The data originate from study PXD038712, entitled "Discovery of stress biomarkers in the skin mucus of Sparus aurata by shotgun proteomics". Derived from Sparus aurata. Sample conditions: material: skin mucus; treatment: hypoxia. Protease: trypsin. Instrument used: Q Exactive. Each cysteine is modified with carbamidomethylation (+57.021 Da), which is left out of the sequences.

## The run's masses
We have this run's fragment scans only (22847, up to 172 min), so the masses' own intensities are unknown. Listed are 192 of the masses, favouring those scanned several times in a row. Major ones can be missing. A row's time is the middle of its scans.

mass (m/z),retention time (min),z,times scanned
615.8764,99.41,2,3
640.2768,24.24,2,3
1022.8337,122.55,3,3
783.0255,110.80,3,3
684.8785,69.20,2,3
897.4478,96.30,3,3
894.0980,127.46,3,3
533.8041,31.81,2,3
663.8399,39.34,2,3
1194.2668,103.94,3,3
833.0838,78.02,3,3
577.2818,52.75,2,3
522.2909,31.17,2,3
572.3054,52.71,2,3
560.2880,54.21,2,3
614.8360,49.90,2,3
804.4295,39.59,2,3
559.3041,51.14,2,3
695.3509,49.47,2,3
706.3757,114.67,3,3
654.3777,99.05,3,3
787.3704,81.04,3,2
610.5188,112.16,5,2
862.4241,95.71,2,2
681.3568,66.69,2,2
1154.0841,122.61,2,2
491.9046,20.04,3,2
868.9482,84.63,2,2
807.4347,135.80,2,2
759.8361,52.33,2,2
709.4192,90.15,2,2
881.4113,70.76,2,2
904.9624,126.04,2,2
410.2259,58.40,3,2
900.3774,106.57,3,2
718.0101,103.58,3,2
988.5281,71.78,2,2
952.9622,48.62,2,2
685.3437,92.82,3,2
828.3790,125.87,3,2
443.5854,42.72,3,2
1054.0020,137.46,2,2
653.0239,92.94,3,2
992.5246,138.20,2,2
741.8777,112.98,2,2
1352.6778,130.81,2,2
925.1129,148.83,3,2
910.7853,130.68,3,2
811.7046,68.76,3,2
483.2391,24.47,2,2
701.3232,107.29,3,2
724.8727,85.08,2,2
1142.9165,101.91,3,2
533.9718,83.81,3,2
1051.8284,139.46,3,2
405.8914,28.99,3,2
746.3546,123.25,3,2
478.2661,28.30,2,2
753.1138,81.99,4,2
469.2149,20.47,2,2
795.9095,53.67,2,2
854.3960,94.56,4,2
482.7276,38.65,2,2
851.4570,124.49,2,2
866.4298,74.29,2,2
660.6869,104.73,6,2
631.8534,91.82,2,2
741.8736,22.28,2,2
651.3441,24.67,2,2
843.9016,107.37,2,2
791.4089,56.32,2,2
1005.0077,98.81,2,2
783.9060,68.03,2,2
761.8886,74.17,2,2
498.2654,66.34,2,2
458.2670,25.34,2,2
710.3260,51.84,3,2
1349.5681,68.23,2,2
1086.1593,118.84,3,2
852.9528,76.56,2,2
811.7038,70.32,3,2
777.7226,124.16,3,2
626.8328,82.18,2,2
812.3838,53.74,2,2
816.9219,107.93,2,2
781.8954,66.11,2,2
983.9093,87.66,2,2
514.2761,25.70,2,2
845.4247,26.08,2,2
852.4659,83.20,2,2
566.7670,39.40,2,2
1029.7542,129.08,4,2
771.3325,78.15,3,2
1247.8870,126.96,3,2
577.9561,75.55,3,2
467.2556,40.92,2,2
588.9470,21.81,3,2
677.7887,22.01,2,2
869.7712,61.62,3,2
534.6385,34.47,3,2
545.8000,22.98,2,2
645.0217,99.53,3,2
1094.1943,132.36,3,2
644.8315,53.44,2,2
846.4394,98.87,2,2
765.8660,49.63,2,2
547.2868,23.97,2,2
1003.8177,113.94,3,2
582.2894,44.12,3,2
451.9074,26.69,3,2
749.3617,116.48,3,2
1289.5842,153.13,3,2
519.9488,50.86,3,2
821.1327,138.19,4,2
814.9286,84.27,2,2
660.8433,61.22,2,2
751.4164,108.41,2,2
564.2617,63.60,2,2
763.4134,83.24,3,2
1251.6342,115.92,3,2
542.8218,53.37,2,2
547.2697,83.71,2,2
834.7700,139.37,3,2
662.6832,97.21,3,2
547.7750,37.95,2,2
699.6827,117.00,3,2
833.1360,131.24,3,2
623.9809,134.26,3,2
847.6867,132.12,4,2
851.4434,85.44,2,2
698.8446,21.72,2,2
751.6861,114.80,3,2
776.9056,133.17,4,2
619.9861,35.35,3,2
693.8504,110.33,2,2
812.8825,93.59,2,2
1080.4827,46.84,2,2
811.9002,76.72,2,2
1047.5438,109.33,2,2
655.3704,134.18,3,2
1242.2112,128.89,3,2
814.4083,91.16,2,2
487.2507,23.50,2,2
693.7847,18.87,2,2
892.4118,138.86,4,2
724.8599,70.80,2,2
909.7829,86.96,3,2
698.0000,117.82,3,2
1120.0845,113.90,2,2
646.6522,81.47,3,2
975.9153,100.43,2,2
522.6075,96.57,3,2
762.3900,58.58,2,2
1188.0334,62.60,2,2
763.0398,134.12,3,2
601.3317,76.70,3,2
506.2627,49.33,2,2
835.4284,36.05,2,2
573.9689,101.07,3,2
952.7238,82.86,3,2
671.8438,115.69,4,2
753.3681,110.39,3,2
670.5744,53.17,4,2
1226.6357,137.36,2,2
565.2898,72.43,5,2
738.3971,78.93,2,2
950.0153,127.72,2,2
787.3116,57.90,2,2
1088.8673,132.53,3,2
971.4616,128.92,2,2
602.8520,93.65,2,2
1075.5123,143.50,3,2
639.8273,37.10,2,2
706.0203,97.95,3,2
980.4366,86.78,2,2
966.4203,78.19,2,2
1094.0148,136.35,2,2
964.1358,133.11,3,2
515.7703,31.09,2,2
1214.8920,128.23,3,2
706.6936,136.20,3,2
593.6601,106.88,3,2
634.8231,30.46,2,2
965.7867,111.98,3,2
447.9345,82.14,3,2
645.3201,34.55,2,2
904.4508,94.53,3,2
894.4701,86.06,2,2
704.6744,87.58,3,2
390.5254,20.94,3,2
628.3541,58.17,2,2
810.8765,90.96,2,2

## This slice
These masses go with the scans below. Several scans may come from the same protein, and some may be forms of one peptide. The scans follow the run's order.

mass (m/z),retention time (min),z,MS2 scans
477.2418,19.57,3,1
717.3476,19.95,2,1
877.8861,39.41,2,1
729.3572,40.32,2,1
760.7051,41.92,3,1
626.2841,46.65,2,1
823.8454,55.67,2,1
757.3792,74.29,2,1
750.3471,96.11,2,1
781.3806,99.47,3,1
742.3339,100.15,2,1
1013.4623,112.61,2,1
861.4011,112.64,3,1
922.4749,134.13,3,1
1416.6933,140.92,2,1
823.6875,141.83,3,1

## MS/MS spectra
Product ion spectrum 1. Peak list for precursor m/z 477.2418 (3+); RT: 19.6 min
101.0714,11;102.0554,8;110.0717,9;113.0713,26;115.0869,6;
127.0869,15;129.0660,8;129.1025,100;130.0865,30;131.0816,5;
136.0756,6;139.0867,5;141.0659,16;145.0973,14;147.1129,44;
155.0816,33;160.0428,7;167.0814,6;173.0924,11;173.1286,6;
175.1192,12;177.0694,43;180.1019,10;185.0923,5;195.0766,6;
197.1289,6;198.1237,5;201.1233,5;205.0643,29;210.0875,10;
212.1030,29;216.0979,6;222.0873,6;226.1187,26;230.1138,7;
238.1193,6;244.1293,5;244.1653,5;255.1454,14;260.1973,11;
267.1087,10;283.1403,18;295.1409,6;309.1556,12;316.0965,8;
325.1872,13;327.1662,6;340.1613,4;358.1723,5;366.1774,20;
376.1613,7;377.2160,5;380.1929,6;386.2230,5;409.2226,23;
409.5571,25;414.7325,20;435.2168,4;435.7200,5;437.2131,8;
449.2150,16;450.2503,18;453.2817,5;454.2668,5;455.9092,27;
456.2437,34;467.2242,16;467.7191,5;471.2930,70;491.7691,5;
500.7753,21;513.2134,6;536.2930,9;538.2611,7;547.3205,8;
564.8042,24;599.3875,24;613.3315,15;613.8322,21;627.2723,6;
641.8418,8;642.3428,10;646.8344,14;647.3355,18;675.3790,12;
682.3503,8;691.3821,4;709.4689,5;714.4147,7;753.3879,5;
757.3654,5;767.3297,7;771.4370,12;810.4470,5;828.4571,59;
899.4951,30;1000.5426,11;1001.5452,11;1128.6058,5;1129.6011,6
Ranking:
- M[Oxidation]GPGATAGGDKPNLK	99%
Source protein: Ras-related protein Rab-1A-like (rab1ba, A0A671XS07)
Peak labels: y1-H2O at 129.1025, y1-NH3 at 130.0865, b2-CH4SO at 141.0659, y1 at 147.1129, a2 at 177.0694, b2 at 205.0643, internal GPG at 212.1030, internal PGA at 226.1187, internal GAT at 230.1138, b3-CH4SO at 238.1193, internal ATA at 244.1293, y2 at 260.1973, internal GPGA at 283.1403, b4-CH4SO at 295.1409, internal PNL at 325.1872, internal PGAT at 327.1662, internal GGDK at 358.1723, b5-CH4SO at 366.1774, y7-H2O++ at 377.2160, y7++ at 386.2230, y13+++ at 409.2226, y13+++ M+1 at 409.5571, y8++ at 414.7325, y9++ at 450.2503, y4-H2O at 453.2817, y4-NH3 at 454.2668, prec-CH4SO+++ at 455.9092, prec-CH4SO+++ M+1 at 456.2437, b6-CH4SO at 467.2242, y4 at 471.2930, y10-H2O++ at 491.7691, y10++ at 500.7753, b6-H2O at 513.2134, y11++ at 536.2930, b7-CH4SO at 538.2611, y12++ at 564.8042, y5 at 599.3875, y13++ at 613.3315, y13++ M+1 at 613.8322, y14++ at 641.8418, y14++ M+1 at 642.3428, y6 at 714.4147, b10-CH4SO at 767.3297, y7 at 771.4370, y8-H2O at 810.4470, y8 at 828.4571, y9 at 899.4951, y10 at 1000.5426, y10 M+1 at 1001.5452, y12 at 1128.6058, y12 M+1 at 1129.6011

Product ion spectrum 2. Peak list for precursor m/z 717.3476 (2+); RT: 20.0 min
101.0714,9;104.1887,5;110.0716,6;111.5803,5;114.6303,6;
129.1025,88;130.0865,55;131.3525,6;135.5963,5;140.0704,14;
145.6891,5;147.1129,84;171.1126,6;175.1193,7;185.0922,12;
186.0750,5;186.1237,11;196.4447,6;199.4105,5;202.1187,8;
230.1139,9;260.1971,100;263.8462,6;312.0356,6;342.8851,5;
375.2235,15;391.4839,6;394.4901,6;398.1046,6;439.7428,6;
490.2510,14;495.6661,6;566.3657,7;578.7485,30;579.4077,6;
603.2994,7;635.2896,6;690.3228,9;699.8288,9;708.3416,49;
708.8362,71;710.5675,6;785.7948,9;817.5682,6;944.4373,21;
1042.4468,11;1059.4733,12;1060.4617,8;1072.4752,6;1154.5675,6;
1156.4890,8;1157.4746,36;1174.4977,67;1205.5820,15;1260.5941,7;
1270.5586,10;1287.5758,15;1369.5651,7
Ranking:
- QTSQERVDDDLK	90%
Source protein: Envoplakin a (evpla, A0A671YGU6)
Peak labels: a1 at 101.0714, y1-H2O at 129.1025, y1-NH3 at 130.0865, y1 at 147.1129, a2 at 202.1187, b2 at 230.1139, y2 at 260.1971, y3 at 375.2235, y4 at 490.2510, b10-H2O++ at 578.7485, b11-H2O++ at 635.2896, prec-H2O++ at 708.3416, prec-NH3++ at 708.8362, b8 at 944.4373, b9-NH3 at 1042.4468, b9 at 1059.4733, b10-H2O at 1156.4890, b10-NH3 at 1157.4746, b10 at 1174.4977, b11-NH3 at 1270.5586, b11 at 1287.5758

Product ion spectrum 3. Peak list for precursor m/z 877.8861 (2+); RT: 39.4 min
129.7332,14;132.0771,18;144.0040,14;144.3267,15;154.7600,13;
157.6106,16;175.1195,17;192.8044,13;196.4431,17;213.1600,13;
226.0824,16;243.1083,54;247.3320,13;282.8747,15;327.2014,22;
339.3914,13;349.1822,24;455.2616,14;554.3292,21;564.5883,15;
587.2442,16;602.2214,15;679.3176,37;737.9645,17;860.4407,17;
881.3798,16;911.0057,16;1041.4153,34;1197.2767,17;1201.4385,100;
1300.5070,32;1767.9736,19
Ranking:
- VLNQVCCSDGCISSR	99%
Source protein: EMAP like 3 (EML3, A0A671X4D2)
Peak labels: y1 at 175.1195, b2 at 213.1600, internal NQ at 243.1083, b3 at 327.2014, y3 at 349.1822, b4 at 455.2616, b5 at 554.3292, y6 at 679.3176, y8 at 881.3798, y9 at 1041.4153, y10 at 1201.4385, y11 at 1300.5070

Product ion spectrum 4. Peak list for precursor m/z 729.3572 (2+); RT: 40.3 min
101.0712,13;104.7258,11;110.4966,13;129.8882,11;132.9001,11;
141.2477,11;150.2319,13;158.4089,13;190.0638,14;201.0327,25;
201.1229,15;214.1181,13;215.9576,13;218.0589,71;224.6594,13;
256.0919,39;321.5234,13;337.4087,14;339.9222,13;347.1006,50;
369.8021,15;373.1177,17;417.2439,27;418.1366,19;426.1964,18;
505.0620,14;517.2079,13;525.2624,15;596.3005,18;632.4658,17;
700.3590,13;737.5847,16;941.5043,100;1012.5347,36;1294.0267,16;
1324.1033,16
Ranking:
- GCEVAPDVNVAAQK	90%
Source protein: FERM domain containing kindlin 3b (FERMT3, A0A671WZP5)
Peak labels: imm(Q) at 101.0712, a2 at 190.0638, internal VN at 214.1181, b2 at 218.0589, b3 at 347.1006, y4 at 417.2439, internal PDVN at 426.1964, b5 at 517.2079, internal PDVNV at 525.2624, internal PDVNVA at 596.3005, y9 at 941.5043, y10 at 1012.5347

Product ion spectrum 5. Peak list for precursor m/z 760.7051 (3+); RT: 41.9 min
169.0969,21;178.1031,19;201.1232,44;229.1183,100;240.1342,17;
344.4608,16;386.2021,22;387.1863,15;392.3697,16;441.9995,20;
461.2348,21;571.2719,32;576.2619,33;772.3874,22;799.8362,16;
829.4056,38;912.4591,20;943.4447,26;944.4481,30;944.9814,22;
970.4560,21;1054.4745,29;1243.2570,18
Ranking:
- VELPKEDTPAEQNGPVN[Deamidated]GQEK	90%
Source protein: Heat shock protein 4b (HSPA4, A0A671WZR4)
Peak labels: internal PA at 169.0969, a2 at 201.1232, b2 at 229.1183, y3-H2O at 386.2021, y3-NH3 at 387.1863, y4 at 461.2348, internal PKEDT at 571.2719, y5 at 576.2619, y7 at 772.3874, y8 at 829.4056, b8 at 912.4591, y9 at 943.4447, y9 M+1 at 944.4481, y10-NH3 at 1054.4745

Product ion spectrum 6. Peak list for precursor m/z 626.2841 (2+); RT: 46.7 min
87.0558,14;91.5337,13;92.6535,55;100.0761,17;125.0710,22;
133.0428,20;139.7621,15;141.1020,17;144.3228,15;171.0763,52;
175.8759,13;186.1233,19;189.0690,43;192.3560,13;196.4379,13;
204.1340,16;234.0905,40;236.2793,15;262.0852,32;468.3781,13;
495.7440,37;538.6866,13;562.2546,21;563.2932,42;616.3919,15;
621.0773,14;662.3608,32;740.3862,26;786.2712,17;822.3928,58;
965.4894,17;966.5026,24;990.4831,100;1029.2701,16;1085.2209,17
Ranking:
- CTPACVSFGPR	90%
Source protein: Heat shock protein 4b (HSPA4, A0A671WZR4)
Peak labels: a1 at 133.0428, a2 at 234.0905, b2 at 262.0852, y9++ at 495.7440, y5 at 563.2932, y6 at 662.3608, y7 at 822.3928, y9 at 990.4831

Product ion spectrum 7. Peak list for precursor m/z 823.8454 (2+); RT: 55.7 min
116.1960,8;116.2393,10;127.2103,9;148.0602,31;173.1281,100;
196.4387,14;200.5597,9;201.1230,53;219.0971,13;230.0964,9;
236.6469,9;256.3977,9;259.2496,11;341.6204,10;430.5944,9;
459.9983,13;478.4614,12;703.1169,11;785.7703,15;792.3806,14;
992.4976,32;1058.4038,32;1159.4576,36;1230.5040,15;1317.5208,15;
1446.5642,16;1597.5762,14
Ranking:
- TVESATGQAMETEAAE with a sodium ion in place of a proton (+21.982 Da) (unlocalised)	40%
- anything else	60%
Source protein: Proliferation-associated 2G4, b (pa2g4b, A0A671VN43), if the peptide is right
Peak labels: y1 at 148.0602, a2 at 173.1281, b2 at 201.1230, y2 at 219.0971, y10 at 1058.4038, y11 at 1159.4576, y13 at 1317.5208, y14 at 1446.5642

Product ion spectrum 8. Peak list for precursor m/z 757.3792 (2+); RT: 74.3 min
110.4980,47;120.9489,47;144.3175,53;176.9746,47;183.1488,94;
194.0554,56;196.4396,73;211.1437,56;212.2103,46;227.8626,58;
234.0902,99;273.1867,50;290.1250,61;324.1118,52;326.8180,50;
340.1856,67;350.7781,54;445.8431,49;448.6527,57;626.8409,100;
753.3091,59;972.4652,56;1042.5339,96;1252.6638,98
Ranking:
- CTPIEGMLSHQLK	60%
- anything else	40%
Source protein: Proliferation-associated 2G4, b (pa2g4b, A0A671VN43), if the peptide is right
Peak labels: a2 at 234.0902, internal PIE at 340.1856, y11++ at 626.8409, y9 at 1042.5339, y11 at 1252.6638

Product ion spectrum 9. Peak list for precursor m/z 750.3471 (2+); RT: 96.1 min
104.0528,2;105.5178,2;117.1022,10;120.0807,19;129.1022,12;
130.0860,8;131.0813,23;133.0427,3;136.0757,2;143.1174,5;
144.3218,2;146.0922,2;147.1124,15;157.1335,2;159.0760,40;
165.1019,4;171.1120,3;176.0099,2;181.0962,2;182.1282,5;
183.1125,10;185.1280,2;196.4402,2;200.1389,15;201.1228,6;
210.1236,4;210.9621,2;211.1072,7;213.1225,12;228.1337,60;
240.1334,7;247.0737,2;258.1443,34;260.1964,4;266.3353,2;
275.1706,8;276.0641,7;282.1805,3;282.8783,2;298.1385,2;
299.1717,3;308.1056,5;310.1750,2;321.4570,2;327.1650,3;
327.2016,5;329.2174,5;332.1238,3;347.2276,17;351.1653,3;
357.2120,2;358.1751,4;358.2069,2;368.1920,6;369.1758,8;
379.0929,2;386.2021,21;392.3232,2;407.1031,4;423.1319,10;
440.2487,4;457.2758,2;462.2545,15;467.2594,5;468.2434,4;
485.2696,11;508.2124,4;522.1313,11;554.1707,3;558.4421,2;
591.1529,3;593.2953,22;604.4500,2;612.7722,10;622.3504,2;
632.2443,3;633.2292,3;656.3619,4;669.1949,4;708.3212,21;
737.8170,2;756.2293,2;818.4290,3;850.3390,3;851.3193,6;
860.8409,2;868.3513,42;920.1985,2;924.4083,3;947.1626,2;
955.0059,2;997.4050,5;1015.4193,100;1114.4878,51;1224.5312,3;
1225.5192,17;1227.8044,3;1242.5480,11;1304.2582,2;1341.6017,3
Ranking:
- SAVQVFCDMDSLK	99%
Source protein: Microfibril-associated glycoprotein 4-like (LOC115578174, A0A671WQ34)
Peak labels: imm(M) at 104.0528, imm(F) at 120.0807, y1-H2O at 129.1022, y1-NH3 at 130.0860, a2 at 131.0813, imm(C(cam)) at 133.0427, internal AV-CO at 143.1174, y1 at 147.1124, b2 at 159.0760, internal AV at 171.1120, internal SL-H2O at 183.1125, internal VQ-CO at 200.1389, internal SL at 201.1228, internal VQ at 228.1337, b3-H2O at 240.1334, internal DM at 247.0737, b3 at 258.1443, y2 at 260.1964, internal CD at 276.0641, internal AVQ at 299.1717, internal FC at 308.1056, internal VQV at 327.2016, y3-H2O at 329.2174, y3 at 347.2276, a4 at 358.2069, b4-H2O at 368.1920, b4-NH3 at 369.1758, b4 at 386.2021, internal CDM at 407.1031, internal FCD at 423.1319, a5 at 457.2758, y4 at 462.2545, b5-H2O at 467.2594, b5-NH3 at 468.2434, b5 at 485.2696, y8++ at 508.2124, internal CDMD at 522.1313, internal FCDM at 554.1707, y5 at 593.2953, y10-H2O++ at 612.7722, y6 at 708.3212, y7-H2O at 850.3390, y7-NH3 at 851.3193, y7 at 868.3513, y8-H2O at 997.4050, y8 at 1015.4193, y9 at 1114.4878, y10-H2O at 1224.5312, y10-NH3 at 1225.5192, y10 at 1242.5480, y11 at 1341.6017

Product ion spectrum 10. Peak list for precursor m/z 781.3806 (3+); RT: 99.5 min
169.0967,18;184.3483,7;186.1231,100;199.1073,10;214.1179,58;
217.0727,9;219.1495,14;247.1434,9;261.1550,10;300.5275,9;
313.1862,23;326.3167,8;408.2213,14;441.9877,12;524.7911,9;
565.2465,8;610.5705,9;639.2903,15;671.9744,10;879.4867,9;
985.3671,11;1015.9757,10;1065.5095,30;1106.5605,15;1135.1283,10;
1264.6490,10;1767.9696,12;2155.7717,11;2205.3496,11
Ranking:
- NVVFVDLGHSGYQTSVCAFNK	90%
Source protein: Heat shock protein 4b (HSPA4, A0A671WZR4)
Peak labels: a2 at 186.1231, b2 at 214.1179, internal VF-CO at 219.1495, internal VF at 247.1434, y2 at 261.1550, b3 at 313.1862, y3 at 408.2213, y5 at 639.2903

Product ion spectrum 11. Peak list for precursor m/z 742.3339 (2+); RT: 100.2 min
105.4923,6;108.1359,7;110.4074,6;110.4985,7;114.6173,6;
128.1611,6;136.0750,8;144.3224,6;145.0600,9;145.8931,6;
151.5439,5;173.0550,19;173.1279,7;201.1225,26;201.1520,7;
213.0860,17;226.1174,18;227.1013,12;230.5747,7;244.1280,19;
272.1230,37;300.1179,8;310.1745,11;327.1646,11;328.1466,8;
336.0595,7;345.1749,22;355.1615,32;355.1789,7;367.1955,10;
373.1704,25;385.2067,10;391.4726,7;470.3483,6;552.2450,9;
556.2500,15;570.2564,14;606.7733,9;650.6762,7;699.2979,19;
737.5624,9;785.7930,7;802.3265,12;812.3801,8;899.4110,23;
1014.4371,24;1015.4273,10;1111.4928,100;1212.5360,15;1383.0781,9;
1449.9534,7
Ranking:
- N[Deamidated]GVTPDSIEEMYK	98%
Source protein: Large ribosomal subunit protein uL18 (RPL5, A0A671V307)
Peak labels: imm(Y) at 136.0750, a2 at 145.0600, b2 at 173.0550, internal VT-CO at 173.1279, internal VT at 201.1225, internal PD at 213.0860, a3 at 244.1280, b3 at 272.1230, internal PDS at 300.1179, y2 at 310.1745, a4 at 345.1749, b4-H2O at 355.1615, b4 at 373.1704, y4-H2O at 552.2450, y9++ at 556.2500, y4 at 570.2564, y10++ at 606.7733, y5 at 699.2979, y6 at 812.3801, y7 at 899.4110, y8 at 1014.4371, y9 at 1111.4928, y10 at 1212.5360

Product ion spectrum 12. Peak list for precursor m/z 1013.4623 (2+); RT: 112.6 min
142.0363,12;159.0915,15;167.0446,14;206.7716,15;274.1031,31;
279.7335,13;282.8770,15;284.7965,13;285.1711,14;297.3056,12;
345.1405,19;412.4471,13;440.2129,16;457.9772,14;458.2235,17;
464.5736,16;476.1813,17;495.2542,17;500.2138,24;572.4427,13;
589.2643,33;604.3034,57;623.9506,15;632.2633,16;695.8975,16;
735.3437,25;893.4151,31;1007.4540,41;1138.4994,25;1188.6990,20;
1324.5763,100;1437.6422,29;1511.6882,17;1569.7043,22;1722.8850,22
Ranking:
- LASDAMIWMNSAMNQQSK	90%
Source protein: Heat shock protein 4b (HSPA4, A0A671WZR4)
Peak labels: imm(W) at 159.0915, internal ASD at 274.1031, internal ASDA at 345.1405, b5-H2O at 440.2129, b5 at 458.2235, b6 at 589.2643, y5 at 604.3034, y6 at 735.3437, y8 at 893.4151, y9 at 1007.4540, y10 at 1138.4994, y11 at 1324.5763

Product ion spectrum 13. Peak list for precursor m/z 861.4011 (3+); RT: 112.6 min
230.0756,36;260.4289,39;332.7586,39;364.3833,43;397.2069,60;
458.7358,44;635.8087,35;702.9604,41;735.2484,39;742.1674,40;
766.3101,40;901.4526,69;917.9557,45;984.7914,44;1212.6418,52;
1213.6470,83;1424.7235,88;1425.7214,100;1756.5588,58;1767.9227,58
Ranking:
- ASDNPALDNMEPDPTIFCTAFKK	60%
- anything else	40%
Source protein: peptidylprolyl isomerase (PPWD1, A0A671WNU3), if the peptide is right
Peak labels: y7 at 901.4526, y10 at 1212.6418, y12 at 1424.7235, y12 M+1 at 1425.7214

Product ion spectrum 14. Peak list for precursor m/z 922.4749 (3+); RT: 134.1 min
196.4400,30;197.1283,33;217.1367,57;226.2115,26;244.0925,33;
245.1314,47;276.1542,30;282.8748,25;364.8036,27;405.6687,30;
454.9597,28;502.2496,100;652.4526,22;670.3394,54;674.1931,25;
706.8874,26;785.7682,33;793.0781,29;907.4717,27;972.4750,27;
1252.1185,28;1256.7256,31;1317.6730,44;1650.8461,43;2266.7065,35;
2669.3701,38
Ranking:
- LMNETTAVALAYGIYKQDLPAPEEK	90%
Source protein: Heat shock protein 4b (HSPA4, A0A671WZR4)
Peak labels: a2 at 217.1367, internal NE at 244.0925, b2 at 245.1314, y2 at 276.1542, y4 at 502.2496, y6 at 670.3394, y11 at 1317.6730, y14 at 1650.8461

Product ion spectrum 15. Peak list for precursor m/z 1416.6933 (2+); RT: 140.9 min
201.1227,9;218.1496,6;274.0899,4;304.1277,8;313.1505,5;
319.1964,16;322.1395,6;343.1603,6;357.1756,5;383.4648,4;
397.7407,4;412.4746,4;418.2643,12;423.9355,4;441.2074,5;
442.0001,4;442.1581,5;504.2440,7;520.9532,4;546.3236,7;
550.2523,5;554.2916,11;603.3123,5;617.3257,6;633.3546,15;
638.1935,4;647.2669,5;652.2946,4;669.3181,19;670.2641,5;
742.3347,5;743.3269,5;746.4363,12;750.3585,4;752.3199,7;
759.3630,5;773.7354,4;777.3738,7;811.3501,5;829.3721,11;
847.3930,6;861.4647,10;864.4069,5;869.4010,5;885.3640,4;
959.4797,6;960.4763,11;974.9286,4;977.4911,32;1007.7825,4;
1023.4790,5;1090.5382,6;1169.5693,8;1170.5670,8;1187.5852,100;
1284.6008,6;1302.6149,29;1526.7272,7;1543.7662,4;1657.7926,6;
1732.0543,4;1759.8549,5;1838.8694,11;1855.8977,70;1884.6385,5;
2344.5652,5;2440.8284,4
Ranking:
- SLSSFLDNLPTNQIDPNDDLSQVTAK	99%
Source protein: Envoplakin a (evpla, A0A671YGU6)
Peak labels: b2 at 201.1227, y2 at 218.1496, internal SSF-H2O at 304.1277, internal PTN at 313.1505, y3 at 319.1964, internal SSF at 322.1395, internal LDN at 343.1603, b4-H2O at 357.1756, y4 at 418.2643, internal PTNQ at 441.2074, internal DPND at 442.1581, b5-H2O at 504.2440, y5 at 546.3236, internal PTNQI at 554.2916, b6-H2O at 617.3257, y6 at 633.3546, internal PTNQID at 669.3181, y7 at 746.4363, b7 at 750.3585, y8 at 861.4647, b8 at 864.4069, b9-H2O at 959.4797, b9 at 977.4911, y10 at 1090.5382, y11-H2O at 1169.5693, y11-NH3 at 1170.5670, y11 at 1187.5852, y12-H2O at 1284.6008, y12 at 1302.6149, y14-NH3 at 1526.7272, y14 at 1543.7662, y15 at 1657.7926, y17 at 1855.8977

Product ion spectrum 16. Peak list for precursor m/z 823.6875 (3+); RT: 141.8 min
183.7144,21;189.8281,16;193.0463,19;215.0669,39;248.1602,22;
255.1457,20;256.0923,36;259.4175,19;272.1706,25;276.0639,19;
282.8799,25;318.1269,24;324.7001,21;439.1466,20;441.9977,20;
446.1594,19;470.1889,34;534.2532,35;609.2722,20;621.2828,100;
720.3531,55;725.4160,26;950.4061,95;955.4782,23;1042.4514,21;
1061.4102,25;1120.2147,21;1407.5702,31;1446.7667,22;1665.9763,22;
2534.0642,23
Ranking:
- DCAFYREVYDSIDDVSMMPR	90%
Source protein: Envoplakin a (evpla, A0A671YGU6)
Peak labels: y2-NH3 at 255.1457, y2 at 272.1706, b2 at 276.0639, y4 at 534.2532, y5 at 621.2828, y6 at 720.3531, y8 at 950.4061

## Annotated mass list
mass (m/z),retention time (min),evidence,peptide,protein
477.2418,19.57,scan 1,M[Oxidation]GPGATAGGDKPNLK,rab1ba
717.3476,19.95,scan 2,QTSQERVDDDLK,evpla
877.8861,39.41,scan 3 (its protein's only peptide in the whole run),VLNQVCCSDGCISSR,EML3 (rests on one peptide)
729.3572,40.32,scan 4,GCEVAPDVNVAAQK,FERMT3
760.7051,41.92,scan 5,VELPKEDTPAEQNGPVN[Deamidated]GQEK,HSPA4
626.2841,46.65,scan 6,CTPACVSFGPR,HSPA4
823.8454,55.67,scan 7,"TVESATGQAMETEAAE, carrying a sodium ion in place of a proton (+21.982 Da) at an undetermined site (only a guess)","pa2g4b, if the peptide is right"
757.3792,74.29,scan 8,CTPIEGMLSHQLK (uncertain),"pa2g4b, if the peptide is right"
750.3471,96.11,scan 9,SAVQVFCDMDSLK,Microfibril-associated glycoprotein 4-like (A0A671WQ34)
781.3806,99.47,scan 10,NVVFVDLGHSGYQTSVCAFNK,HSPA4
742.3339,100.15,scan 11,N[Deamidated]GVTPDSIEEMYK,RPL5
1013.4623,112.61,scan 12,LASDAMIWMNSAMNQQSK,HSPA4
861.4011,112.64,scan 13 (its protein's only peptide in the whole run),ASDNPALDNMEPDPTIFCTAFKK (uncertain),"PPWD1, if the peptide is right (rests on one peptide)"
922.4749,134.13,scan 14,LMNETTAVALAYGIYKQDLPAPEEK,HSPA4
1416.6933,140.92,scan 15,SLSSFLDNLPTNQIDPNDDLSQVTAK,evpla
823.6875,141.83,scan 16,DCAFYREVYDSIDDVSMMPR,evpla

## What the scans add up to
- Scans 2, 15 and 16: 3 peptides of Envoplakin a (evpla, A0A671YGU6). These scans cover residues 114-133 and 737-774 of its 1991 residues.
- Scans 5, 6, 10, 12 and 14: 5 peptides of Heat shock protein 4b (HSPA4, A0A671WZR4). These scans cover residues 34-44, 170-194, 197-217, 745-762 and 798-818 of its 849 residues.